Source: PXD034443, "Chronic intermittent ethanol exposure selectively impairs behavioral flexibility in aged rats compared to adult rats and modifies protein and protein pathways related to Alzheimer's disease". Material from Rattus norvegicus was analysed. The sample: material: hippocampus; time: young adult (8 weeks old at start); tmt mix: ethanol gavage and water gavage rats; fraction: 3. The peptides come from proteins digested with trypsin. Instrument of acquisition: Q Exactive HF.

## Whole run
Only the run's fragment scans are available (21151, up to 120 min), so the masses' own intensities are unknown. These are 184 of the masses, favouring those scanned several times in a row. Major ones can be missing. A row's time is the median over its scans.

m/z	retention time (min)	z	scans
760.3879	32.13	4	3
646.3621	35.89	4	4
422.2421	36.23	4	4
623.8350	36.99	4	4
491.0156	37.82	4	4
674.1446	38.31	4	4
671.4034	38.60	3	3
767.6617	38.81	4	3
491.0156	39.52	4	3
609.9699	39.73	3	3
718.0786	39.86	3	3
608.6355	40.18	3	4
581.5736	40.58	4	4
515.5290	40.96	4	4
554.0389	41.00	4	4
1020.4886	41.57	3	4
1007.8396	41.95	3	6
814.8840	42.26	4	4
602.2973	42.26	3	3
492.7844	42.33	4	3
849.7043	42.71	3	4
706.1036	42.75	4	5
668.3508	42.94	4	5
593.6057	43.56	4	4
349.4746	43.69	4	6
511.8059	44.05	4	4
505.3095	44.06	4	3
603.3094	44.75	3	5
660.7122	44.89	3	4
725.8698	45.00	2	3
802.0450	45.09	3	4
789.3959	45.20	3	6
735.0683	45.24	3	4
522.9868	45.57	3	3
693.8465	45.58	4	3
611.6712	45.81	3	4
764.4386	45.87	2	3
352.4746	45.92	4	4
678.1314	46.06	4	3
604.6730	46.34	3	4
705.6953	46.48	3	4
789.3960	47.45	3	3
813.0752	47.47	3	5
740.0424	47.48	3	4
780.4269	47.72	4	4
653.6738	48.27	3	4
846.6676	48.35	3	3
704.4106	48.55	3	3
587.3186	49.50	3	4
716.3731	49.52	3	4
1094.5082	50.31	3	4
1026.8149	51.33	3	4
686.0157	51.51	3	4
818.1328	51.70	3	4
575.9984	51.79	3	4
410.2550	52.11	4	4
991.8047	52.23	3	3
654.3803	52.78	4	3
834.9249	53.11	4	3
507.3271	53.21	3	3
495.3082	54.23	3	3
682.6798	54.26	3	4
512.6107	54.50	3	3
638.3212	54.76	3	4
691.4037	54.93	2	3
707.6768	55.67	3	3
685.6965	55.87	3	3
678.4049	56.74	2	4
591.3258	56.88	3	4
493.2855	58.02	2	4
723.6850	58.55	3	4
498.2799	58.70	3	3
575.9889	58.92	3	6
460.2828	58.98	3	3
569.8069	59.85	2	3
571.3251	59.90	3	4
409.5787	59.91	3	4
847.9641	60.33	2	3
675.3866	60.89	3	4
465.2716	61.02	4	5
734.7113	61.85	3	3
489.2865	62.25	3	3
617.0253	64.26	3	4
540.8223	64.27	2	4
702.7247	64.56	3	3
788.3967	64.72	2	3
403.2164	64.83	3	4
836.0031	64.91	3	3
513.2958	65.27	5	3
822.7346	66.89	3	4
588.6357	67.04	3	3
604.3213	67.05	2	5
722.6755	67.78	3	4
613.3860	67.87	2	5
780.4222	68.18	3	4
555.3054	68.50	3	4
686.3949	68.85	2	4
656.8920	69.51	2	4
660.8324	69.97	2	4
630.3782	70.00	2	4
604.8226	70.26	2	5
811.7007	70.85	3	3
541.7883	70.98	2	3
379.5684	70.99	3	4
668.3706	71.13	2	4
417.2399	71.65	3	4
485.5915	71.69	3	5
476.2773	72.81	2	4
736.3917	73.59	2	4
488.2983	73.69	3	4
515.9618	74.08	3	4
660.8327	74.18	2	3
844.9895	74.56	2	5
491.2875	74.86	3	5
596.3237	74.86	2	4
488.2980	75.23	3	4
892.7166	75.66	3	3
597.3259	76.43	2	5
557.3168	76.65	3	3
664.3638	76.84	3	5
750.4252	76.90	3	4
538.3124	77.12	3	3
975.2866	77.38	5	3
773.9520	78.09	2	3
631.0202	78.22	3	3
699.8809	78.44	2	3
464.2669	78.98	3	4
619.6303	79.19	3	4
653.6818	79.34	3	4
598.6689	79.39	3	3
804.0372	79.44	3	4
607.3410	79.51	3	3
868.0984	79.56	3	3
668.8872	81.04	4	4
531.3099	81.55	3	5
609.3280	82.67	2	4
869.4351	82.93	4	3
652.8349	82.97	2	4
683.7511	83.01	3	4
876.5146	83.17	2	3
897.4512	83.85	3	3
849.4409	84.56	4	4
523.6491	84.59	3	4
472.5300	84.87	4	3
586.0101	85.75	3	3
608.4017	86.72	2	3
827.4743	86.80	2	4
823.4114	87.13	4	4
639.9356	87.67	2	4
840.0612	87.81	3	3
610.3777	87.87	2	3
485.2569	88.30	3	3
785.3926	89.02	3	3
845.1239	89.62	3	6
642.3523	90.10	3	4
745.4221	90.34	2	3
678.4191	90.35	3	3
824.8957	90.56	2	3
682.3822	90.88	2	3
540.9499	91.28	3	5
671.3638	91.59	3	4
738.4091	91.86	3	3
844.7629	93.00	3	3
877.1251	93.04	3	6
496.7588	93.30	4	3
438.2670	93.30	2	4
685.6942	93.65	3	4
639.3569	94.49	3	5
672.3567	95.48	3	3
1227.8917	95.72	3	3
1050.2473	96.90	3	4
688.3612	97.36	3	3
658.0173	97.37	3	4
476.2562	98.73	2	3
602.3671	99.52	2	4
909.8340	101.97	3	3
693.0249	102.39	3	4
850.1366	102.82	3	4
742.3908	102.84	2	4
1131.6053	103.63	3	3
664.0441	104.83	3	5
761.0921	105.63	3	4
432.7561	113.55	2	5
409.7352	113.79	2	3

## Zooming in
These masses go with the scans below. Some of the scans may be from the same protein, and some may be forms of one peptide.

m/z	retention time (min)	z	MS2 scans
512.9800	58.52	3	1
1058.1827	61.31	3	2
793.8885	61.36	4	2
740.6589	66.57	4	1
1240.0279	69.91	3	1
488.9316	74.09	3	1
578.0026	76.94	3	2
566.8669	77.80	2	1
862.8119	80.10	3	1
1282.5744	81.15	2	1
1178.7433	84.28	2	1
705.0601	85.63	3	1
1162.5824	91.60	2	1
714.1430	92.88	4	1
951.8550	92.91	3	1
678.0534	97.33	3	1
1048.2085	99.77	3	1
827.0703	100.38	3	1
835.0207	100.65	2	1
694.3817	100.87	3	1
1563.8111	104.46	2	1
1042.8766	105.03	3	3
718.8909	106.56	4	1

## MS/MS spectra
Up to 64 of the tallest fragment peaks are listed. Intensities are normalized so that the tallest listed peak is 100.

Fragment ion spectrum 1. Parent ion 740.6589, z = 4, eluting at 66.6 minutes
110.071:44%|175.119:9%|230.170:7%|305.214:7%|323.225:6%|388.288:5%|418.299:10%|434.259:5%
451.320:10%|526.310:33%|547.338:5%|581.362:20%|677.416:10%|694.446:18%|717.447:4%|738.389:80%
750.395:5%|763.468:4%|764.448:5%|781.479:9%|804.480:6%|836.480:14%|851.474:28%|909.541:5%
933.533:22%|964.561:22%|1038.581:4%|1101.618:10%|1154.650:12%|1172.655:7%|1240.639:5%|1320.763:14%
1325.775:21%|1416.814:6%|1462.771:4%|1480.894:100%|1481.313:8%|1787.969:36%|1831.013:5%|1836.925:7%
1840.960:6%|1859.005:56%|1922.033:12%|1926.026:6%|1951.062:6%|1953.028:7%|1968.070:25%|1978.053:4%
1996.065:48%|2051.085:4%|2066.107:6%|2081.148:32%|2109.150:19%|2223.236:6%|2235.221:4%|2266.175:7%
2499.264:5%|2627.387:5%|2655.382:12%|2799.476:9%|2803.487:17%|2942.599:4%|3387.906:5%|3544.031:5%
Fragment assignments:
- y1, 175.119
- y4, 526.310
- y6, 738.389
- y7, 851.474
- y8, 964.561
- y9, 1101.618
- y10, 1172.655
- y14, 1922.033
- y15, 2051.085
- y17, 2266.175
- b1, 418.299
- b2, 581.362
- b3, 694.446
- b4, 781.479
- b5, 909.541
- b6, 1038.581
- b8, 1240.639
- b10, 1787.969
- b11, 1859.005
- b12, 1996.065
- b13, 2109.150
- y10-H2O, 1154.650
- b4-H2O, 763.468
- b12-H2O, 1978.053
- b18-NH3, 2655.382
- a11, 1831.013
- a12, 1968.070
- a13, 2081.148
- internal-SDK(tmtpro)D, 750.395
- H immonium, 110.071
- whole tag, 305.214
Best hit: (tmtpro)-LYISQESDK(tmtpro)DAHLIPDHTIR, 99%
Protein: Phosphatidylinositol 4-kinase alpha (Pi4ka, O08662)

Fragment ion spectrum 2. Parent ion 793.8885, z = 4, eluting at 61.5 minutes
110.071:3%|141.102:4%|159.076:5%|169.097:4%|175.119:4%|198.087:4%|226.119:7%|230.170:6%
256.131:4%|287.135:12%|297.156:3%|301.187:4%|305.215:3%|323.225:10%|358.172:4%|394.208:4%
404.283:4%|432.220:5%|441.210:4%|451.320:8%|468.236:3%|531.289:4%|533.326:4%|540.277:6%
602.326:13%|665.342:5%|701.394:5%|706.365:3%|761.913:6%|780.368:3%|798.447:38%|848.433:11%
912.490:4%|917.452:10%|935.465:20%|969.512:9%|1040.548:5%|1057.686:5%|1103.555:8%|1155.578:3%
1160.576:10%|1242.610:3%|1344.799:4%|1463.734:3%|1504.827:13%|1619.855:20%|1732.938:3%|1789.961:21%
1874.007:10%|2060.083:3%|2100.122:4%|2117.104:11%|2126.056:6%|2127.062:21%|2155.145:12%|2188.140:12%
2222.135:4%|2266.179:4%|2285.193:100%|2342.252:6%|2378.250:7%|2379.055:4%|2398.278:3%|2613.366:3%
Fragment assignments:
- y1, 175.119
- y3, 432.220
- y4, 531.289
- y5, 602.326
- y6, 701.394
- y7, 798.447
- y8, 912.490
- y9, 969.512
- y10, 1040.548
- y11, 1155.578
- y12, 1242.610
- b1, 404.283
- b2, 533.326
- b5, 848.433
- b6, 935.465
- b8, 1103.555
- b9, 1160.576
- y2-NH3, 287.135
- b6-H2O, 917.452
- internal-PAG, 226.119
- internal-SPA, 256.131
- internal-AGPA, 297.156
- internal-PAGPA, 394.208
- whole tag, 305.215
Best hit: (tmtpro)-VEGEESPAGPAAATASSNSDAGNPVAVQER, 99%
Protein: protein-serine/threonine phosphatase (Ppm1b, A0A0G2K7Q5)

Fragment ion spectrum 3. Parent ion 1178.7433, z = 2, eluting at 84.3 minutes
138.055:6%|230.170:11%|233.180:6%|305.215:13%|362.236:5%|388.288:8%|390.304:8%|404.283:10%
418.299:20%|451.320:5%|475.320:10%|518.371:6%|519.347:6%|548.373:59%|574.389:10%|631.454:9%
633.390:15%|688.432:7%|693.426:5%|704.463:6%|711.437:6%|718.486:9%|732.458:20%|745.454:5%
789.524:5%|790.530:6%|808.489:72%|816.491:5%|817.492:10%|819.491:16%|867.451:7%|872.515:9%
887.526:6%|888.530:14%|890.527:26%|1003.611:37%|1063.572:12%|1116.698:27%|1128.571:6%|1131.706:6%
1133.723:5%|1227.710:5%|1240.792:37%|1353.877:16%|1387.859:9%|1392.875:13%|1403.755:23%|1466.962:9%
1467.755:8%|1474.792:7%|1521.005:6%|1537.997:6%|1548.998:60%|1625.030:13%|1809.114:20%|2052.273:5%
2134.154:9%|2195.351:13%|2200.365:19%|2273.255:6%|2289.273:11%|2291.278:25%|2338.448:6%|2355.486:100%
Fragment assignments:
- y1, 451.320
- y2, 548.373
- y3, 711.437
- y4, 808.489
- y5, 1240.792
- y6, 1353.877
- y7, 1466.962
- y8, 1537.997
- y9, 1625.030
- b1, 418.299
- b2, 519.347
- b3, 633.390
- b4, 732.458
- b5, 819.491
- b6, 890.527
- b7, 1003.611
- b8, 1116.698
- b9, 1548.998
- b11, 1809.114
- y3-H2O, 693.426
- b6-H2O, 872.515
- a1, 390.304
- a4, 704.463
- a9, 1521.005
- whole tag, 305.215
Best hit: (tmtpro)-ITNVSAIIK(tmtpro)PYPK(tmtpro), 99%
Protein: Phosphatidylinositol 4-kinase alpha (Pi4ka, O08662)

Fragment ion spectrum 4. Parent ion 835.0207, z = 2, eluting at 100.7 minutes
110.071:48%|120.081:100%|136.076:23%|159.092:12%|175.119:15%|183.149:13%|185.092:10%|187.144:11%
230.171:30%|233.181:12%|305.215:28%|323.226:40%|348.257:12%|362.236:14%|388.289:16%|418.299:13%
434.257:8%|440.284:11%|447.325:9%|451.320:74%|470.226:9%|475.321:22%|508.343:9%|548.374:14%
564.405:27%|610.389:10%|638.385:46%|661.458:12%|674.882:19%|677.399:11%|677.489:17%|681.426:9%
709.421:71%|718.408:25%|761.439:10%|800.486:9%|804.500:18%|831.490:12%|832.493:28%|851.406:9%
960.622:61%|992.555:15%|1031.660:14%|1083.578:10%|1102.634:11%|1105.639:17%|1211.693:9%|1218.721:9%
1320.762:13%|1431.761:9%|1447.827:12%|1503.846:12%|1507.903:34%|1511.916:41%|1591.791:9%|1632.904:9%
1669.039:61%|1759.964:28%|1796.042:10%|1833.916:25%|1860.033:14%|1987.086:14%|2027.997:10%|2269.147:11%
Fragment assignments:
- y1, 451.320
- y2, 564.405
- y3, 677.489
- y5, 960.622
- y6, 1031.660
- b1, 362.236
- b2, 475.321
- b3, 638.385
- b4, 709.421
- b6, 992.555
- b7, 1105.639
- b8, 1218.721
- a2, 447.325
- a3, 610.389
- a4, 681.426
- p, 1669.039
- Y immonium, 136.076
- W immonium, 159.092
- whole tag, 305.215
Best hit: (tmtpro)-GLYAPWLLK(tmtpro), 99%
Protein: Major facilitator superfamily domain-containing protein 3 (Mfsd3, Q4V8E5)

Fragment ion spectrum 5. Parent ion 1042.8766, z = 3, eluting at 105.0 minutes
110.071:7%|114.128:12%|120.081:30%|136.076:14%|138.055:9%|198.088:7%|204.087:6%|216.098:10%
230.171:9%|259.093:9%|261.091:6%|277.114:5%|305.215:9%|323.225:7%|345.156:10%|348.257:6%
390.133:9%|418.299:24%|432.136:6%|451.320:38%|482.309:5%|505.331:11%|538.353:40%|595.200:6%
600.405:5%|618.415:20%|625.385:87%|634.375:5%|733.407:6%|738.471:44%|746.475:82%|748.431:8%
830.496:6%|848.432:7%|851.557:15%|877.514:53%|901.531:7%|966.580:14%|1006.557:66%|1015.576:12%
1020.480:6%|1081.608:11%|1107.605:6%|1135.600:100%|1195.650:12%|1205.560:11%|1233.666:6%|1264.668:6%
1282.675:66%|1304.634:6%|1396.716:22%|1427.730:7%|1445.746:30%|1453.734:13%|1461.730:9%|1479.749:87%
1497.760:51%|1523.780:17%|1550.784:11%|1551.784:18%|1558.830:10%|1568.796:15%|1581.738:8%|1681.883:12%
Fragment assignments:
- y1, 451.320
- y2, 538.353
- y3, 625.385
- y4, 738.471
- y5, 851.557
- y6, 966.580
- y7, 1081.608
- y8, 1195.650
- y10, 1445.746
- y11, 1558.830
- b1, 418.299
- b2, 505.331
- b3, 618.415
- b4, 746.475
- b5, 877.514
- b6, 1006.557
- b7, 1135.600
- b8, 1282.675
- b9, 1396.716
- b10, 1497.760
- b11, 1568.796
- b12, 1681.883
- y10-H2O, 1427.730
- b3-H2O, 600.405
- b8-H2O, 1264.668
- b10-H2O, 1479.749
- b11-H2O, 1550.784
- b11-NH3, 1551.784
- a7, 1107.605
- internal-NT-H2O, 198.088
- internal-NT, 216.098
- internal-EE, 259.093
- internal-ME, 261.091
- internal-MEE, 390.133
- internal-SNDD, 432.136
- F immonium, 120.081
- Y immonium, 136.076
- whole tag, 305.215
Best hit: (tmtpro)-ISLQMEEFNTAIYSNDDLLSSK(tmtpro), 99%
Protein: Reticulon-4 (Rtn4, Q9JK11)

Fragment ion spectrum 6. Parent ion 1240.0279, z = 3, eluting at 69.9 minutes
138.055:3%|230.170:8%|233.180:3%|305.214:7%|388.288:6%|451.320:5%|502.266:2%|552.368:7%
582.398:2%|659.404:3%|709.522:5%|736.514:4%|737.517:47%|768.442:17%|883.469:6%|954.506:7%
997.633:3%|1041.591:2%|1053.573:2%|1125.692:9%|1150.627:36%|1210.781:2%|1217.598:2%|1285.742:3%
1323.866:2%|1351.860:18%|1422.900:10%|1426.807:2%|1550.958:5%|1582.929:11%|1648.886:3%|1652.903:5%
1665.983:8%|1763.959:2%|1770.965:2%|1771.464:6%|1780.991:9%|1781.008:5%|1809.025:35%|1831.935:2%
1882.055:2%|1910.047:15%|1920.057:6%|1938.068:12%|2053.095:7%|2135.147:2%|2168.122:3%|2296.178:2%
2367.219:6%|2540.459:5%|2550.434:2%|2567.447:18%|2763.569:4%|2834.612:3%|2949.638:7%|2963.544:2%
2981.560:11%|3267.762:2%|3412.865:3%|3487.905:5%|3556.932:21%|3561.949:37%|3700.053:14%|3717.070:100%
Fragment assignments:
- y1, 451.320
- y2, 552.368
- y4, 768.442
- y5, 883.469
- y6, 954.506
- y7, 1053.573
- y8, 1150.627
- y9, 1582.929
- y11, 1809.025
- y12, 1938.068
- y13, 2053.095
- y14, 2168.122
- y15, 2296.178
- y16, 2367.219
- y21, 2981.560
- b1, 737.517
- b3, 997.633
- b4, 1125.692
- b6, 1351.860
- b7, 1422.900
- b8, 1550.958
- b9, 1665.983
- b10, 1781.008
- b11, 1910.047
- b21, 3267.762
- y12-H2O, 1920.057
- y21-H2O, 2963.544
- b14-H2O, 2550.434
- a1, 709.522
- a6, 1323.866
- a11, 1882.055
- internal-PYQL, 502.266
- internal-PEK(tmtpro), 659.404
- whole tag, 305.214
Best hit: (tmtpro)-K(tmtpro)PYQLIAQDN(deam)EPEK(tmtpro)PVADSETK(tmtpro), 99%
Protein: Excitatory amino acid transporter 1 (Slc1a3, P24942)

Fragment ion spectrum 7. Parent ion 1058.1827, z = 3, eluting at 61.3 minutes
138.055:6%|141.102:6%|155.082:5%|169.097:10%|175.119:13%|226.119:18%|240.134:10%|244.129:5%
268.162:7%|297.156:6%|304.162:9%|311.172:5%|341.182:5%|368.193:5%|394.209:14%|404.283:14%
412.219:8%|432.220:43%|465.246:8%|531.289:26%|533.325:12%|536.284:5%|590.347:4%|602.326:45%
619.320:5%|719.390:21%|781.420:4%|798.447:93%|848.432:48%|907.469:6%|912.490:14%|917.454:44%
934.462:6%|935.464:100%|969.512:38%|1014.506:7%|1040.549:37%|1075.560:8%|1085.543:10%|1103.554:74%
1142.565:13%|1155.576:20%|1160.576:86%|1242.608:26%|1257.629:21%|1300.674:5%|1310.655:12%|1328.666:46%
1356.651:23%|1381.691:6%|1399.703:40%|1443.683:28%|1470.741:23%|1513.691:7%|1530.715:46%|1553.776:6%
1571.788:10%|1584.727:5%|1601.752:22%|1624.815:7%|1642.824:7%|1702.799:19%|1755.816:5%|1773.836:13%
The same neutral mass as scan 2, at another charge and at about the same time. Recurring here: that scan's y4, y5, y7, y8, y9, y10, y11 and y12.
Fragment assignments:
- y1, 175.119
- y2, 304.162
- y3, 432.220
- y4, 531.289
- y5, 602.326
- y7, 798.447
- y8, 912.490
- y9, 969.512
- y10, 1040.549
- y11, 1155.576
- y12, 1242.608
- y13, 1356.651
- y14, 1443.683
- y15, 1530.715
- y16, 1601.752
- y17, 1702.799
- y18, 1773.836
- b1, 404.283
- b2, 533.325
- b3, 590.347
- b4, 719.390
- b5, 848.432
- b6, 935.464
- b8, 1103.554
- b9, 1160.576
- b10, 1257.629
- b11, 1328.666
- b12, 1399.703
- b13, 1470.741
- b14, 1571.788
- b15, 1642.824
- y7-NH3, 781.420
- y15-NH3, 1513.691
- y16-NH3, 1584.727
- y18-H2O, 1755.816
- b6-H2O, 917.454
- b7-H2O, 1014.506
- b8-H2O, 1085.543
- b9-H2O, 1142.565
- b11-H2O, 1310.655
- b12-H2O, 1381.691
- b14-H2O, 1553.776
- b15-H2O, 1624.815
- a6, 907.469
- a8, 1075.560
- a11, 1300.674
- internal-PA-CO, 141.102
- internal-GP, 155.082
- internal-PA, 169.097
- internal-PAG, 226.119
- internal-PAA, 240.134
- internal-AAT, 244.129
- internal-AGPA, 297.156
- internal-NPV, 311.172
- internal-GNPV, 368.193
- internal-PAGPA, 394.209
- internal-PAAAT, 412.219
- internal-PAGPAA, 465.246
Best hit: (tmtpro)-VEGEESPAGPAAATASSNSDAGNPVAVQER, 99%
Protein: protein-serine/threonine phosphatase (Ppm1b, A0A0G2K7Q5)

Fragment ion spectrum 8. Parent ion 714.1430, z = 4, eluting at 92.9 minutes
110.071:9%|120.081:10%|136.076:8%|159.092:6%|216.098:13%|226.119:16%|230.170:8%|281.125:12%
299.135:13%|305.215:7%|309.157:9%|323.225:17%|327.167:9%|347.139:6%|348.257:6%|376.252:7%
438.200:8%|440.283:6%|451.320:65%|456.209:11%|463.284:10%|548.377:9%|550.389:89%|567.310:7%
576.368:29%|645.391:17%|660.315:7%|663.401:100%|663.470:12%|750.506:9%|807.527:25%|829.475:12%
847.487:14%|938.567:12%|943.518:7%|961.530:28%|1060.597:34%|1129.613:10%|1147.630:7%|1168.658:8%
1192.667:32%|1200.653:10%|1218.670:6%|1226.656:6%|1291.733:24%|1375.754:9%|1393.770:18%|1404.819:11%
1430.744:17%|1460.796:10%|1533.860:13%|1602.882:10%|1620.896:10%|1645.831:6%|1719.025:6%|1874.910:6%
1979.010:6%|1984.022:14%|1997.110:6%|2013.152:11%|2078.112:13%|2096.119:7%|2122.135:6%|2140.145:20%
Fragment assignments:
- y1, 451.320
- y2, 550.389
- y3, 663.470
- y4, 750.506
- y5, 807.527
- y6, 938.567
- y8, 1168.658
- y10, 1393.770
- b1, 376.252
- b2, 463.284
- b3, 576.368
- b4, 663.401
- b6, 847.487
- b7, 961.530
- b8, 1060.597
- b9, 1147.630
- b10, 1218.670
- b12, 1460.796
- y10-H2O, 1375.754
- b4-H2O, 645.391
- b6-H2O, 829.475
- b7-H2O, 943.518
- b9-H2O, 1129.613
- b10-H2O, 1200.653
- a1, 348.257
- a3, 548.377
- internal-PQ, 226.119
- internal-PSN-H2O, 281.125
- internal-PSN, 299.135
- internal-PQT-H2O, 309.157
- internal-PQT, 327.167
- internal-EPQT, 456.209
- whole tag, 305.215
Best hit: (tmtpro)-ASISPSNVSALEPQTEMGSIVK(tmtpro), 99%
Protein: Reticulon-4 (Rtn4, Q9JK11)

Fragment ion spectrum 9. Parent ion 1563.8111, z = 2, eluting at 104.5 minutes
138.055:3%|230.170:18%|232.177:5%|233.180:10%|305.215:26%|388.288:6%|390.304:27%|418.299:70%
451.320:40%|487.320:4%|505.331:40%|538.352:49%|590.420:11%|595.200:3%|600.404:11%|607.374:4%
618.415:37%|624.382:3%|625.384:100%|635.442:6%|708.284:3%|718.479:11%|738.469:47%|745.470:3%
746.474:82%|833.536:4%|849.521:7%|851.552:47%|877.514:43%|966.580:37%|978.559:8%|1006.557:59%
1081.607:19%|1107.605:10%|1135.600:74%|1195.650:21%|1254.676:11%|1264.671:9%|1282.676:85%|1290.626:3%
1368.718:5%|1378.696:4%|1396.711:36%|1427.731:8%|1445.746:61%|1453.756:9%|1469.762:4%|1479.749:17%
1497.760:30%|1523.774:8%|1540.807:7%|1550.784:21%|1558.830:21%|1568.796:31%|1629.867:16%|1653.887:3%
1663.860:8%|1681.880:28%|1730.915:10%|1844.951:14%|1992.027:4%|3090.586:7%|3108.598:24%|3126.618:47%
The same neutral mass as scan 5, in a different charge state. Recurring here: that scan's y3, y4, y5, y6, y7, y8, y10 and y11.
Fragment assignments:
- y1, 451.320
- y2, 538.352
- y3, 625.384
- y4, 738.469
- y5, 851.552
- y6, 966.580
- y7, 1081.607
- y8, 1195.650
- y10, 1445.746
- y11, 1558.830
- y12, 1629.867
- y13, 1730.915
- y15, 1992.027
- b1, 418.299
- b2, 505.331
- b3, 618.415
- b4, 746.474
- b5, 877.514
- b6, 1006.557
- b7, 1135.600
- b8, 1282.676
- b9, 1396.711
- b10, 1497.760
- b11, 1568.796
- b12, 1681.880
- b13, 1844.951
- y3-H2O, 607.374
- y5-H2O, 833.536
- y10-H2O, 1427.731
- y11-H2O, 1540.807
- b2-H2O, 487.320
- b3-H2O, 600.404
- b9-H2O, 1378.696
- b10-H2O, 1479.749
- b11-H2O, 1550.784
- b12-H2O, 1663.860
- a1, 390.304
- a3, 590.420
- a4, 718.479
- a5, 849.521
- a6, 978.559
- a7, 1107.605
- a8, 1254.676
- a9, 1368.718
- a10, 1469.762
- a12, 1653.887
- p, 3126.618
- whole tag, 305.215
Best hit: (tmtpro)-ISLQMEEFNTAIYSNDDLLSSK(tmtpro), 99%
Protein: Reticulon-4 (Rtn4, Q9JK11)

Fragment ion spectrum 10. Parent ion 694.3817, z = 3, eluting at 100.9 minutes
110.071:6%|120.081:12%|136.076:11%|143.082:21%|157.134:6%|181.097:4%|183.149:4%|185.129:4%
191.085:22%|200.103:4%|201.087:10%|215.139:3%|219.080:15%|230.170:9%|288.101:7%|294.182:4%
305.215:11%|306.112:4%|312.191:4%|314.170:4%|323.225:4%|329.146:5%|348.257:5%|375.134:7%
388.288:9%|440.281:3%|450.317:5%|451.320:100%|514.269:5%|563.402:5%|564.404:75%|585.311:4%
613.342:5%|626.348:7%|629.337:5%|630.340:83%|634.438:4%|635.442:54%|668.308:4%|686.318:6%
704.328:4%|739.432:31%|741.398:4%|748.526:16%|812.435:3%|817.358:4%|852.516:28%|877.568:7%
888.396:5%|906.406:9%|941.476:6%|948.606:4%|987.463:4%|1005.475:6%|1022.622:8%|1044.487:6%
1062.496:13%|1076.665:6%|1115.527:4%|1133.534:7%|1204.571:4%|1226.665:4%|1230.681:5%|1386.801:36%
Fragment assignments:
- y1, 451.320
- y2, 564.404
- y3, 635.442
- y4, 748.526
- y5, 877.568
- y6, 948.606
- y8, 1076.665
- b2, 219.080
- b3, 306.112
- b7, 704.328
- b9, 906.406
- b10, 1005.475
- b11, 1062.496
- b12, 1133.534
- b13, 1204.571
- b3-H2O, 288.101
- b4-H2O, 375.134
- b7-H2O, 686.318
- b8-H2O, 817.358
- b9-H2O, 888.396
- b10-H2O, 987.463
- b11-H2O, 1044.487
- b12-H2O, 1115.527
- a2, 191.085
- internal-AA, 143.082
- internal-LA-CO, 157.134
- internal-LA, 185.129
- internal-GAA, 200.103
- internal-AE, 201.087
- internal-TI, 215.139
- internal-PTI-H2O, 294.182
- internal-PTI, 312.191
- internal-AEL, 314.170
- internal-GAAE, 329.146
- internal-PTIMA, 514.269
- internal-PTIMAV, 613.342
- whole tag, 305.215
Best hit: SMSSPTIMAVGAAELALK(tmtpro), 99%
Protein: 3-oxoacyl-[acyl-carrier-protein] synthase, mitochondrial (Oxsm, G3V6R7)

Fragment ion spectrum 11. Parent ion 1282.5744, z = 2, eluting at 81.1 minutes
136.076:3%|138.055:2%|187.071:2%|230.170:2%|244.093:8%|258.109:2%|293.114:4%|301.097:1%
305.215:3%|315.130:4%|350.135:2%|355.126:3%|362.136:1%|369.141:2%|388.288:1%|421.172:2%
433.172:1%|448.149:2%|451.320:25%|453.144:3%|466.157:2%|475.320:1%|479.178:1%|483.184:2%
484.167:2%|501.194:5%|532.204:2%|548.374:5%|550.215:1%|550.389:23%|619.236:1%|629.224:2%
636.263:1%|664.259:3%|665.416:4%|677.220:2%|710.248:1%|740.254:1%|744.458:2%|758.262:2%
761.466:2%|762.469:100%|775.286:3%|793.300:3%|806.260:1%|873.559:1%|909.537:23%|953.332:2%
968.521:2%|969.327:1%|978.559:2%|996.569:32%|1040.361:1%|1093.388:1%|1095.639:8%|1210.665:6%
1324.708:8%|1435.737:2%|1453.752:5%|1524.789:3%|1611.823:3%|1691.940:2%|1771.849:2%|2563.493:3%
Fragment assignments:
- y1, 451.320
- y2, 550.389
- y3, 665.416
- y4, 762.469
- y5, 909.537
- y6, 996.569
- y7, 1095.639
- y8, 1210.665
- y9, 1324.708
- y10, 1453.752
- y11, 1524.789
- y12, 1611.823
- y13, 1771.849
- b2, 244.093
- b3, 315.130
- b5, 501.194
- b6, 664.259
- b7, 793.300
- b8, 953.332
- b9, 1040.361
- y4-H2O, 744.458
- y6-H2O, 978.559
- y10-H2O, 1435.737
- b4-NH3, 355.126
- b5-H2O, 483.184
- b5-NH3, 484.167
- b7-H2O, 775.286
- b10-H2O, 1093.388
- a6, 636.263
- internal-GE, 187.071
- internal-AGE, 258.109
- internal-EY, 293.114
- internal-GEY, 350.135
- internal-AGEY, 421.172
- internal-EC(cam)SA, 448.149
- internal-YEC(cam), 453.144
- internal-GEYE, 479.178
- Y immonium, 136.076
- whole tag, 305.215
Best hit: DQAGEYEC(cam)SAENDVSFPDVK(tmtpro), 99%
Protein: Neuronal growth regulator 1 (Negr1, Q9Z0J8)

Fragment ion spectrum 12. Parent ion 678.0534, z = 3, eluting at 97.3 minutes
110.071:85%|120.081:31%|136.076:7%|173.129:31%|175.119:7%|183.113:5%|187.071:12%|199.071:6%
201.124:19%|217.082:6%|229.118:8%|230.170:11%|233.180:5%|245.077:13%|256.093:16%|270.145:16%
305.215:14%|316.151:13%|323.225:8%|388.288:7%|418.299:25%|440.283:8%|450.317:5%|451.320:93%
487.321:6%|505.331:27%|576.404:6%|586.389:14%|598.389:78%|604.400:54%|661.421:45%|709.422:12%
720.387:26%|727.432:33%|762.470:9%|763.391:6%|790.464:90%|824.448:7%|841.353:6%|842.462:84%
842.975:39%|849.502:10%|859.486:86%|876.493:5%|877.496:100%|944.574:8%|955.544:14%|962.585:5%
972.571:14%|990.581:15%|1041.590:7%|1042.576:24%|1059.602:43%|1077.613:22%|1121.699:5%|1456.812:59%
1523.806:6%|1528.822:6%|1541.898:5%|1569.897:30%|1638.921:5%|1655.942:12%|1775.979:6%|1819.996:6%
Fragment assignments:
- y1, 451.320
- y2, 598.389
- y3, 727.432
- y4, 842.462
- y5, 955.544
- y6, 1042.576
- b1, 418.299
- b2, 505.331
- b3, 604.400
- b4, 661.421
- b5, 790.464
- b6, 877.496
- b7, 990.581
- b8, 1077.613
- y3-H2O, 709.422
- y4-H2O, 824.448
- b2-H2O, 487.321
- b3-H2O, 586.389
- b6-H2O, 859.486
- b7-H2O, 972.571
- b8-H2O, 1059.602
- a3, 576.404
- a5, 762.470
- a6, 849.502
- a7, 962.585
- internal-SI-CO, 173.129
- internal-SI-H2O, 183.113
- internal-GE, 187.071
- internal-ES-H2O, 199.071
- internal-SI, 201.124
- internal-ES, 217.082
- internal-LD, 229.118
- internal-DE, 245.077
- internal-SLD, 316.151
- F immonium, 120.081
- whole tag, 305.215
Best hit: (tmtpro)-LSVGESISLDEFK(tmtpro), 99%
Protein: Calcium uptake protein 2, mitochondrial (Micu2, Q99P63)

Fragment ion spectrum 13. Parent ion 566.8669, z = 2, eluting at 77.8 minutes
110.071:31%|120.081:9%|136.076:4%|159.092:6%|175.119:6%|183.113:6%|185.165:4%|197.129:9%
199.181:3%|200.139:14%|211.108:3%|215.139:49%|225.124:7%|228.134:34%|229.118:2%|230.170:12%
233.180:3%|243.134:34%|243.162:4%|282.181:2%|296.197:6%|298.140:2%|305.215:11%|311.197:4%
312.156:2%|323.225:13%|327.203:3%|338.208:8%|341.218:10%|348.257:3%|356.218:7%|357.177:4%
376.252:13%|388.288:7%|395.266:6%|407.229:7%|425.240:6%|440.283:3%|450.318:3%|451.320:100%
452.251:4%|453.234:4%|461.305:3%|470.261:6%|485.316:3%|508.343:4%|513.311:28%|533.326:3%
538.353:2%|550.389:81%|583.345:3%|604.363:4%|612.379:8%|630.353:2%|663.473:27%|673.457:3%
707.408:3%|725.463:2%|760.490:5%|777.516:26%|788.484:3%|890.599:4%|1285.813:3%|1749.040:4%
Fragment assignments:
- y1, 451.320
- y2, 550.389
- y3, 663.473
- y4, 777.516
- y5, 890.599
- b2, 243.134
- b3, 356.218
- b4, 470.261
- b5, 583.345
- y4-NH3, 760.490
- b2-H2O, 225.124
- b3-H2O, 338.208
- b4-H2O, 452.251
- b4-NH3, 453.234
- a2, 215.139
- internal-LN-CO, 200.139
- internal-LN, 228.134
- internal-NLV, 327.203
- internal-LLN, 341.218
- whole tag, 305.215
Best hit: ELLNLVK(tmtpro), 95%
Protein: Phosphatidylinositol 4-kinase alpha (Pi4ka, O08662)

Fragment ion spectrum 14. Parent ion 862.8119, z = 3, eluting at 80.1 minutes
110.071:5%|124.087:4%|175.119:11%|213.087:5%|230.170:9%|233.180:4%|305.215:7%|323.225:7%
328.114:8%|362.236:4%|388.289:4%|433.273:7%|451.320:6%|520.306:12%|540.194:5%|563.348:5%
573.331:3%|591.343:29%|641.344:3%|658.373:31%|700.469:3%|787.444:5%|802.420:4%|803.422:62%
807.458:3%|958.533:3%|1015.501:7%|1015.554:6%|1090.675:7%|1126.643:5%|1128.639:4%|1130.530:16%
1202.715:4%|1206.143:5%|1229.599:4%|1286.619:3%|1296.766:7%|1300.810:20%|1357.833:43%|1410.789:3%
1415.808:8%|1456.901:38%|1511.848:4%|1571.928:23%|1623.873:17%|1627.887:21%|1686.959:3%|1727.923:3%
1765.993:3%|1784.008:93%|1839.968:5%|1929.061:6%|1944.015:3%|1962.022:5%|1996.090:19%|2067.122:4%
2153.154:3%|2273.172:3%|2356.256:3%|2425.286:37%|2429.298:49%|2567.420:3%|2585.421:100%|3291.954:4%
Fragment assignments:
- y1, 175.119
- y5, 658.373
- y6, 1090.675
- y8, 1300.810
- y9, 1357.833
- y10, 1456.901
- y11, 1571.928
- y12, 1686.959
- y13, 1784.008
- y15, 1996.090
- y16, 2067.122
- b1, 362.236
- b2, 433.273
- b3, 520.306
- b4, 591.343
- b6, 803.422
- b8, 1015.501
- b9, 1130.530
- b10, 1229.599
- b11, 1286.619
- b14, 1929.061
- y5-NH3, 641.344
- y13-H2O, 1765.993
- b4-H2O, 573.331
- a4, 563.348
- internal-PD, 213.087
- internal-DPD, 328.114
- internal-PDPDD, 540.194
- internal-GPLK(tmtpro), 700.469
- whole tag, 305.215
Best hit: (tmtpro)-GASAPDPDDVGPLK(tmtpro)PC(cam)LLR, 99%
Protein: DNA fragmentation factor subunit alpha (Dffa, A0ABK0LL66)
Likely co-fragmented peptide: (tmtpro)-RYDK(tmtpro)PQDSEFSPVDNC(cam)LQSVLGQR (4+), giving y7 787.444, b7 1511.848, b9 1727.923, b11 1962.022, b14 2273.172

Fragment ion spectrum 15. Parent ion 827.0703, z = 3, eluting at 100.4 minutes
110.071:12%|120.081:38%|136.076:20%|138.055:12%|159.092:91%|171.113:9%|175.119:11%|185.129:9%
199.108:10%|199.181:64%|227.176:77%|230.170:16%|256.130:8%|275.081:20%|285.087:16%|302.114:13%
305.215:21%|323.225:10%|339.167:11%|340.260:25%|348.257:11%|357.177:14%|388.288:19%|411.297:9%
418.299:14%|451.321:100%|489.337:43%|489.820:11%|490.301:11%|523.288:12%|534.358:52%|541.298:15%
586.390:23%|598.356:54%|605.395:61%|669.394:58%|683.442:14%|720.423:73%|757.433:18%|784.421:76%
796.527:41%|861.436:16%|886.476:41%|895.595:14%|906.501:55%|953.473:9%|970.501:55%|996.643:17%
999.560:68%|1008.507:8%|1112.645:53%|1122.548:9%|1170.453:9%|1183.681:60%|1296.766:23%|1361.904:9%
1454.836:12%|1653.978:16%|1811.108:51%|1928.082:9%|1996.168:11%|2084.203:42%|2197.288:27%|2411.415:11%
Fragment assignments:
- y1, 451.321
- y2, 598.356
- y3, 669.394
- y4, 784.421
- y5, 970.501
- b2, 227.176
- b3, 340.260
- b4, 411.297
- b8, 861.436
- b9, 1008.507
- b10, 1122.548
- y2-CH4SO, 534.358
- y3-CH4SO, 605.395
- y4-CH4SO, 720.423
- y5-CH4SO, 906.501
- y5-NH3, 953.473
- a2, 199.181
- F immonium, 120.081
- Y immonium, 136.076
- W immonium, 159.092
- whole tag, 305.215
Best hit: LLLAGYDDFNC(cam)NIWDAM(ox)K(tmtpro), 99%
Protein: Guanine nucleotide-binding protein G(I)/G(S)/G(T) subunit beta-2 (Gnb2, P54313)

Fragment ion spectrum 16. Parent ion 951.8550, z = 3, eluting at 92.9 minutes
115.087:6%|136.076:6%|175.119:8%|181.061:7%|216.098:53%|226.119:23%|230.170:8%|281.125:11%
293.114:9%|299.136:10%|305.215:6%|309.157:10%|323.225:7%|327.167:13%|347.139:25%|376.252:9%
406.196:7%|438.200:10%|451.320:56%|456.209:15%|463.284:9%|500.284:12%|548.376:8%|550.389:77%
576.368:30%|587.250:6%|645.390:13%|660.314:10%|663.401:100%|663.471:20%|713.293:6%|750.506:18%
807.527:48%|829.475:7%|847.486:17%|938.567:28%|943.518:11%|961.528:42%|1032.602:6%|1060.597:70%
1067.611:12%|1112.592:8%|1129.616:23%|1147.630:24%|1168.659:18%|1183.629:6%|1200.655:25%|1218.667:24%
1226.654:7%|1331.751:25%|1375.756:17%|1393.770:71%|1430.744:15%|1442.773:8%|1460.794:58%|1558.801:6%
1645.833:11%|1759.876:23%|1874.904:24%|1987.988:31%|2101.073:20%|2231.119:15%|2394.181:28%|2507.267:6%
Same neutral mass as scan 8, at another charge and at about the same time. The peaks in common include scan 8's y1, y2, y3, y4, y5, y6, y8 and y10.
Fragment assignments:
- y1, 451.320
- y2, 550.389
- y3, 663.471
- y4, 750.506
- y5, 807.527
- y6, 938.567
- y7, 1067.611
- y8, 1168.659
- y10, 1393.770
- b1, 376.252
- b2, 463.284
- b3, 576.368
- b4, 663.401
- b6, 847.486
- b7, 961.528
- b8, 1060.597
- b9, 1147.630
- b10, 1218.667
- b11, 1331.751
- b12, 1460.794
- y10-H2O, 1375.756
- b4-H2O, 645.390
- b6-H2O, 829.475
- b7-H2O, 943.518
- b9-H2O, 1129.616
- b10-H2O, 1200.655
- b12-H2O, 1442.773
- a3, 548.376
- a8, 1032.602
- internal-PQ, 226.119
- internal-PSN-H2O, 281.125
- internal-PSN, 299.136
- internal-PQT-H2O, 309.157
- internal-PQT, 327.167
- internal-EPQT, 456.209
- internal-PQTEM, 587.250
- whole tag, 305.215
Best hit: (tmtpro)-ASISPSNVSALEPQTEMGSIVK(tmtpro), 99%
Protein: Reticulon-4 (Rtn4, Q9JK11)

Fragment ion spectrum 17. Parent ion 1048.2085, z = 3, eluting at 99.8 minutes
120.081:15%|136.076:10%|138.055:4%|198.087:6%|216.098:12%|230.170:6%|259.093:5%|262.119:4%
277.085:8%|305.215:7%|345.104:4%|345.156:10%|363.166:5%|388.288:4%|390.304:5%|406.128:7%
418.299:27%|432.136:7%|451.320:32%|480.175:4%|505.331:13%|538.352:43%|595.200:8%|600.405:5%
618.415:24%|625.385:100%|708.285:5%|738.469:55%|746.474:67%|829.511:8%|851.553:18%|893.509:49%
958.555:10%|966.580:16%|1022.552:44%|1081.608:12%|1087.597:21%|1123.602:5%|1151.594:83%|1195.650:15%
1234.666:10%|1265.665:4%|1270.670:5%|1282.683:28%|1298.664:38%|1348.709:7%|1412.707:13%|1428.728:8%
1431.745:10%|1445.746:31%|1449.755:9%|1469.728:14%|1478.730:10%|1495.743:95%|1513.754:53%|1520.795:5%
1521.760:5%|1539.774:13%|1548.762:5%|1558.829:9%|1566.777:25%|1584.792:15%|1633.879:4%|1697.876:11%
Compared with scan 5, this peptide measures about 16.00 Da heavier. The peaks in common include that scan's y3, y4, y5, y6, y7, y8, y10 and y11. Moved by the same mass: scan 5's b5 to 893.509, b6 to 1022.552, b7 to 1151.594, b8 to 1298.664, b9 to 1412.707.
Fragment assignments:
- y1, 451.320
- y2, 538.352
- y3, 625.385
- y4, 738.469
- y5, 851.553
- y6, 966.580
- y7, 1081.608
- y8, 1195.650
- y9, 1282.683
- y10, 1445.746
- y11, 1558.829
- b1, 418.299
- b2, 505.331
- b3, 618.415
- b4, 746.474
- b5, 893.509
- b6, 1022.552
- b7, 1151.594
- b8, 1298.664
- b9, 1412.707
- b10, 1513.754
- b11, 1584.792
- b12, 1697.876
- y9-NH3, 1265.665
- y10-NH3, 1428.728
- b3-H2O, 600.405
- b5-CH4SO, 829.511
- b6-CH4SO, 958.555
- b7-CH4SO, 1087.597
- b8-CH4SO, 1234.666
- b9-CH4SO, 1348.709
- b10-CH4SO, 1449.755
- b10-H2O, 1495.743
- b11-CH4SO, 1520.795
- b11-H2O, 1566.777
- b12-CH4SO, 1633.879
- a1, 390.304
- a7, 1123.602
- a8, 1270.670
- internal-NT-H2O, 198.087
- internal-NT, 216.098
- internal-EE, 259.093
- internal-FN, 262.119
- internal-M(ox)E, 277.085
- internal-NDD, 345.104
- internal-FNT-H2O, 345.156
- internal-FNT, 363.166
- internal-M(ox)EE, 406.128
- internal-SNDD, 432.136
- internal-YSND, 480.175
- F immonium, 120.081
- Y immonium, 136.076
- whole tag, 305.215
Best hit: (tmtpro)-ISLQM(ox)EEFNTAIYSNDDLLSSK(tmtpro), 99%
Protein: Reticulon-4 (Rtn4, Q9JK11)

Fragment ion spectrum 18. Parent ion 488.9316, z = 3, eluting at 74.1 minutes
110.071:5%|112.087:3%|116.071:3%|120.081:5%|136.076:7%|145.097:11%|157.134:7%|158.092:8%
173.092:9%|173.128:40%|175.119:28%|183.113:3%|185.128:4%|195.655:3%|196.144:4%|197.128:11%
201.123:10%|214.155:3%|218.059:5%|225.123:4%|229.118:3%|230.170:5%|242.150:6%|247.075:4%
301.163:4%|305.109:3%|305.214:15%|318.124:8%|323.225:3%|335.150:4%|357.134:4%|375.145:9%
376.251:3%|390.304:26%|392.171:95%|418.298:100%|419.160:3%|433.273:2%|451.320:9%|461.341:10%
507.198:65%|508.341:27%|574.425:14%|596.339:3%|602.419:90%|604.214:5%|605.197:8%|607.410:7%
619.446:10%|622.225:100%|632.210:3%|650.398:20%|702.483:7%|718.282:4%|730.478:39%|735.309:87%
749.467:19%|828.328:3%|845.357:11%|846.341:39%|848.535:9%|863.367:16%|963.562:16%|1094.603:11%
Fragment assignments:
- y1, 175.119
- y2, 335.150
- y3, 392.171
- y4, 507.198
- y5, 622.225
- y6, 735.309
- y7, 863.367
- b1, 418.298
- b3, 602.419
- b4, 730.478
- y1-NH3, 158.092
- y2-NH3, 318.124
- y3-NH3, 375.145
- y5-H2O, 604.214
- y5-NH3, 605.197
- y6-NH3, 718.282
- y7-H2O, 845.357
- y7-NH3, 846.341
- a1, 390.304
- a2, 461.341
- a3, 574.425
- a4, 702.483
- internal-AL-CO, 157.134
- internal-AL, 185.128
- internal-LD-CO, 201.123
- internal-LQ-CO, 214.155
- internal-GC(cam), 218.059
- internal-LD, 229.118
- internal-LQ, 242.150
- R-NH3 immonium, 112.087
- whole tag, 305.214
Best hit: (tmtpro)-IALQLDDGC(cam)R, 99%
Protein: Tether containing UBX domain for GLUT4 (Aspscr1, A6HLH6)

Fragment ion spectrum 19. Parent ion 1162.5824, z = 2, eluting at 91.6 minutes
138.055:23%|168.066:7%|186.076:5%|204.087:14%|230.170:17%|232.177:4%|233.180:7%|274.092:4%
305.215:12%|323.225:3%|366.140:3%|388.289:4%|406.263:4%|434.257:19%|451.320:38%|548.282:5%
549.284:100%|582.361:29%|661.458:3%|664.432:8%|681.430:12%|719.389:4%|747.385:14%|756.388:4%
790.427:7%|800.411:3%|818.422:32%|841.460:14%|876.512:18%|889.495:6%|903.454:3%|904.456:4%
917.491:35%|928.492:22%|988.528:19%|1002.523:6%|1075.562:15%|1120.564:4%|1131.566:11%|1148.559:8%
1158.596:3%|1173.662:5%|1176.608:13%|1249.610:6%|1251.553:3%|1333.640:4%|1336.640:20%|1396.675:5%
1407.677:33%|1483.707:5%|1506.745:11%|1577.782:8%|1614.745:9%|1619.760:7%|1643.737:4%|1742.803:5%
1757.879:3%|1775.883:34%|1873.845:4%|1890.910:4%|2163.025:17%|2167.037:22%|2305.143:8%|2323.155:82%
Fragment assignments:
- y1, 451.320
- y2, 582.361
- y3, 681.430
- y4, 841.460
- y5, 928.492
- y6, 1075.562
- y7, 1176.608
- y8, 1336.640
- y9, 1407.677
- y10, 1506.745
- y11, 1577.782
- y13, 1775.883
- y14, 1890.910
- b1, 434.257
- b2, 549.284
- b4, 747.385
- b5, 818.422
- b6, 917.491
- b7, 988.528
- b8, 1148.559
- b9, 1249.610
- b10, 1396.675
- b11, 1483.707
- b12, 1643.737
- b13, 1742.803
- b14, 1873.845
- y7-H2O, 1158.596
- y13-H2O, 1757.879
- b5-H2O, 800.411
- a1, 406.263
- a4, 719.389
- a5, 790.427
- a6, 889.495
- a8, 1120.564
- whole tag, 305.215
Best hit: (tmtpro)-EDPTAVAC(cam)TFSC(cam)VMK(tmtpro), 99%
Protein: Coatomer subunit gamma-1 (Copg1, Q4AEF8)

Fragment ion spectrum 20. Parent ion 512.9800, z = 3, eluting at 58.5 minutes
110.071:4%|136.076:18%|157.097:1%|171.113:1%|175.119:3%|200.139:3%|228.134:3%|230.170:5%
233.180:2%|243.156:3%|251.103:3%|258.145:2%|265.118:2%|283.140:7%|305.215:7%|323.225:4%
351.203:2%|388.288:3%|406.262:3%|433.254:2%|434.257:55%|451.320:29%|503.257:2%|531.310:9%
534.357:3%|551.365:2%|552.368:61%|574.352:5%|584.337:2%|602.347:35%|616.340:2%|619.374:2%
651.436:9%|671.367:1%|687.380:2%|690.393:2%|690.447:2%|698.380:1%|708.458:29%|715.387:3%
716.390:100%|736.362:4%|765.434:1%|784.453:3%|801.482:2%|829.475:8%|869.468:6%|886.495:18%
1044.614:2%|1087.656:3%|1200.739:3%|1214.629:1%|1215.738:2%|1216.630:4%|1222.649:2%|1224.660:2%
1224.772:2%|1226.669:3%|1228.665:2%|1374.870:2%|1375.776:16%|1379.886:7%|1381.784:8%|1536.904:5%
Fragment assignments:
- y1, 451.320
- y2, 552.368
- y3, 651.436
- y4, 708.458
- b1, 434.257
- b2, 531.310
- b3, 602.347
- b4, 716.390
- b5, 829.475
- b6, 886.495
- y2-H2O, 534.357
- y4-H2O, 690.447
- b3-H2O, 584.337
- b4-H2O, 698.380
- b6-NH3, 869.468
- a1, 406.262
- a3, 574.352
- a5, 801.482
- internal-GV, 157.097
- internal-IG, 171.113
- internal-NI-CO, 200.139
- internal-NI, 228.134
- internal-GVT, 258.145
- internal-PAN, 283.140
- whole tag, 305.215
Best hit: (tmtpro)-EPANIGVTK(tmtpro), 99%
Protein: Tubulin polymerization-promoting protein family member 3 (Tppp3, Q5PPN5)

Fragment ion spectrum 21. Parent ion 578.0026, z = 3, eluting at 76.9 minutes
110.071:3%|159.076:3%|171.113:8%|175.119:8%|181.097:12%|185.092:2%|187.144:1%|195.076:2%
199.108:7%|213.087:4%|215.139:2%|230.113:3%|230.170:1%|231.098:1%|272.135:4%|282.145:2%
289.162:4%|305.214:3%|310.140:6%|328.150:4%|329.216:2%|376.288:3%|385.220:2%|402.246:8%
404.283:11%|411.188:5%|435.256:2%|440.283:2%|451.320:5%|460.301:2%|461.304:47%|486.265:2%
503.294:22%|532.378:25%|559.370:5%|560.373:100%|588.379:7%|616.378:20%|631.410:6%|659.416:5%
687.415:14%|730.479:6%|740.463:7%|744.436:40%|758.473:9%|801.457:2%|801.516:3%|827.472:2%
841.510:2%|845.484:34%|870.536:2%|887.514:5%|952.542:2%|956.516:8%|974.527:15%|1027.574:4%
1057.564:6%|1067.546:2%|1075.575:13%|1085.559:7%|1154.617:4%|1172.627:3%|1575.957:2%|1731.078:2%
Fragment assignments:
- y1, 175.119
- y2, 289.162
- y3, 402.246
- y4, 503.294
- y5, 616.378
- y6, 687.415
- y7, 744.436
- y8, 845.484
- y9, 974.527
- y10, 1075.575
- y11, 1172.627
- b1, 404.283
- b2, 461.304
- b3, 560.373
- b5, 758.473
- b6, 887.514
- y2-NH3, 272.135
- y3-NH3, 385.220
- y4-NH3, 486.265
- y8-H2O, 827.472
- y9-H2O, 956.516
- y10-H2O, 1057.564
- y11-H2O, 1154.617
- b5-H2O, 740.463
- b8-H2O, 1027.574
- a1, 376.288
- a3, 532.378
- a5, 730.479
- internal-TG, 159.076
- internal-PT-CO, 171.113
- internal-PT-H2O, 181.097
- internal-LT-CO, 187.144
- internal-PT, 199.108
- internal-TE-H2O, 213.087
- internal-LT, 215.139
- internal-TGA, 230.113
- internal-TE, 231.098
- internal-PTE-H2O, 310.140
- internal-PTE, 328.150
- whole tag, 305.214
Best hit: (tmtpro)-VGVPTETGALTLNR, 99%
Protein: 3-ketoacyl-CoA thiolase, mitochondrial (Acaa2, P13437)

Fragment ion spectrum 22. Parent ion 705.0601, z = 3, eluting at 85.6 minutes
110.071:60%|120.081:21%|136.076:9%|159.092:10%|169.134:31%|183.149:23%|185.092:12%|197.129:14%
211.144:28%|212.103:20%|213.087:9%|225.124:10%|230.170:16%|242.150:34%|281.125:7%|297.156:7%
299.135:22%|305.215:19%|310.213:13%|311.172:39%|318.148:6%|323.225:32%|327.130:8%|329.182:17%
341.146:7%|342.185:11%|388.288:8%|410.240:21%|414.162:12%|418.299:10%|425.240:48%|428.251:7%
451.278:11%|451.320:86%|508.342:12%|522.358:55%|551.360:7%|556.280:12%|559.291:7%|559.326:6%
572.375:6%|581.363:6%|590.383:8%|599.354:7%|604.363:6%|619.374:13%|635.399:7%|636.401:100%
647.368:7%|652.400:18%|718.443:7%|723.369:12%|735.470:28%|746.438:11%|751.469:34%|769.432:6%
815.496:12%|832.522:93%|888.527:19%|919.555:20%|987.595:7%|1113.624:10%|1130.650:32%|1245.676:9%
Fragment assignments:
- y1, 451.320
- y2, 522.358
- y3, 636.401
- y4, 735.470
- y5, 832.522
- y6, 919.555
- y8, 1130.650
- y9, 1245.676
- b2, 242.150
- b3, 329.182
- b4, 428.251
- b5, 559.291
- b7, 769.432
- y3-NH3, 619.374
- y4-NH3, 718.443
- y5-NH3, 815.496
- y6-H2O(2+), 451.278
- y8-NH3, 1113.624
- b2-NH3, 225.124
- b3-H2O, 311.172
- b4-H2O, 410.240
- internal-PV-CO, 169.134
- internal-PL-CO, 183.149
- internal-SP, 185.092
- internal-PV, 197.129
- internal-PL, 211.144
- internal-PN, 212.103
- internal-DP, 213.087
- internal-PNS-H2O, 281.125
- internal-PNS, 299.135
- internal-PLV, 310.213
- internal-SVM, 318.148
- internal-DPN, 327.130
- internal-MPL, 342.185
- internal-DPNS, 414.162
- internal-PLVD, 425.240
- whole tag, 305.215
Best hit: LQSVMPLVDPNSPVNAK(tmtpro), 99%
Protein: FRY microtubule binding protein (Fry, A0A096MKB4)

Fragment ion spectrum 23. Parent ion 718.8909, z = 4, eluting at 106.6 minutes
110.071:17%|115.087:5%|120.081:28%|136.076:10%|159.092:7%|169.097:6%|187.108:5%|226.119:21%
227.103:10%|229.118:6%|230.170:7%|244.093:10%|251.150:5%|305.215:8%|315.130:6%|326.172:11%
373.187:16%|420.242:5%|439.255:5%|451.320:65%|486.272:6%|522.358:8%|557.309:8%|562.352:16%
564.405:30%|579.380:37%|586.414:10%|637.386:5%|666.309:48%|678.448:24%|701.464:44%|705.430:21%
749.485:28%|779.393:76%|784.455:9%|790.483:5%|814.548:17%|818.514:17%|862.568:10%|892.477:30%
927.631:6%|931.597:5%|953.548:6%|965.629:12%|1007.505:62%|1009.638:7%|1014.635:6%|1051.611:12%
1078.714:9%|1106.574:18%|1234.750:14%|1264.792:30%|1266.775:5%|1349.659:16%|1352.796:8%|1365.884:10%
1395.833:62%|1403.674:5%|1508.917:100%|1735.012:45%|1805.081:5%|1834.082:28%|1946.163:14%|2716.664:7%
Fragment assignments:
- y1, 451.320
- y2, 579.380
- y3, 678.448
- y4, 749.485
- y5, 862.568
- y6, 1009.638
- y8, 1234.750
- b1, 420.242
- b3, 666.309
- b4, 779.393
- b5, 892.477
- b6, 1007.505
- b7, 1106.574
- b9, 1349.659
- y2-NH3, 562.352
- b10-NH3, 1403.674
- internal-AP, 169.097
- internal-PQ, 226.119
- internal-DL, 229.118
- internal-NE, 244.093
- internal-NEA, 315.130
- internal-PQF, 373.187
- internal-PQFL, 486.272
- internal-PQFLA, 557.309
- F immonium, 120.081
- whole tag, 305.215
Best hit: (tmtpro)-DMDLIDVNEAFAPQFLAVQK(tmtpro), 99%
Protein: 3-ketoacyl-CoA thiolase, mitochondrial (Acaa2, P13437)

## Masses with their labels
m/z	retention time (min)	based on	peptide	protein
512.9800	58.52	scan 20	(tmtpro)-EPANIGVTK(tmtpro)	Tppp3
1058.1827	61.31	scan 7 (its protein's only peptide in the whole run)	(tmtpro)-VEGEESPAGPAAATASSNSDAGNPVAVQER	Ppm1b (rests on one peptide)
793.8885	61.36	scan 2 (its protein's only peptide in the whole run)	(tmtpro)-VEGEESPAGPAAATASSNSDAGNPVAVQER	Ppm1b (rests on one peptide)
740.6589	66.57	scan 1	(tmtpro)-LYISQESDK(tmtpro)DAHLIPDHTIR	Pi4ka
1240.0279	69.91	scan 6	(tmtpro)-K(tmtpro)PYQLIAQDN(deam)EPEK(tmtpro)PVADSETK(tmtpro)	Slc1a3
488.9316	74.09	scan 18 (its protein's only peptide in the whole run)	(tmtpro)-IALQLDDGC(cam)R	Aspscr1 (rests on one peptide)
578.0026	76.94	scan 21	(tmtpro)-VGVPTETGALTLNR	Acaa2
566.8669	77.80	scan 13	ELLNLVK(tmtpro)	Pi4ka
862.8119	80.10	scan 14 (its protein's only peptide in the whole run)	(tmtpro)-GASAPDPDDVGPLK(tmtpro)PC(cam)LLR	Dffa (rests on one peptide)
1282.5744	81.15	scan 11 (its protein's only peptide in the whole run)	DQAGEYEC(cam)SAENDVSFPDVK(tmtpro)	Negr1 (rests on one peptide)
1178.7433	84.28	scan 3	(tmtpro)-ITNVSAIIK(tmtpro)PYPK(tmtpro)	Pi4ka
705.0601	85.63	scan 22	LQSVMPLVDPNSPVNAK(tmtpro)	Fry
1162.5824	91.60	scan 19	(tmtpro)-EDPTAVAC(cam)TFSC(cam)VMK(tmtpro)	Copg1
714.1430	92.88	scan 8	(tmtpro)-ASISPSNVSALEPQTEMGSIVK(tmtpro)	Rtn4
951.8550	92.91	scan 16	(tmtpro)-ASISPSNVSALEPQTEMGSIVK(tmtpro)	Rtn4
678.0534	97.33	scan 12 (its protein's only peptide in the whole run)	(tmtpro)-LSVGESISLDEFK(tmtpro)	Micu2 (rests on one peptide)
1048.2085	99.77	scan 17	(tmtpro)-ISLQM(ox)EEFNTAIYSNDDLLSSK(tmtpro)	Rtn4
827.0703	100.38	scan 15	LLLAGYDDFNC(cam)NIWDAM(ox)K(tmtpro)	Gnb2
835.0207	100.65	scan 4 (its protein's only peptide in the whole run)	(tmtpro)-GLYAPWLLK(tmtpro)	Mfsd3 (rests on one peptide)
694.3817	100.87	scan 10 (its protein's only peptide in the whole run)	SMSSPTIMAVGAAELALK(tmtpro)	Oxsm (rests on one peptide)
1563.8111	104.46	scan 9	(tmtpro)-ISLQMEEFNTAIYSNDDLLSSK(tmtpro)	Rtn4
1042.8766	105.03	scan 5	(tmtpro)-ISLQMEEFNTAIYSNDDLLSSK(tmtpro)	Rtn4
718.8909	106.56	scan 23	(tmtpro)-DMDLIDVNEAFAPQFLAVQK(tmtpro)	Acaa2

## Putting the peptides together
- Scans 1, 3 and 13: 3 peptides of Phosphatidylinositol 4-kinase alpha (Pi4ka, O08662). These scans cover residues 325-331, 593-612 and 1735-1747 of its 2096 residues.
- Scans 5, 8, 9, 16 and 17: 2 peptides of Reticulon-4 (Rtn4, Q9JK11). These scans cover residues 802-823 and 919-940 of its 1163 residues.
- Scans 21 and 23: 2 peptides of 3-ketoacyl-CoA thiolase, mitochondrial (Acaa2, P13437). These scans cover residues 77-90 and 313-332 of its 397 residues.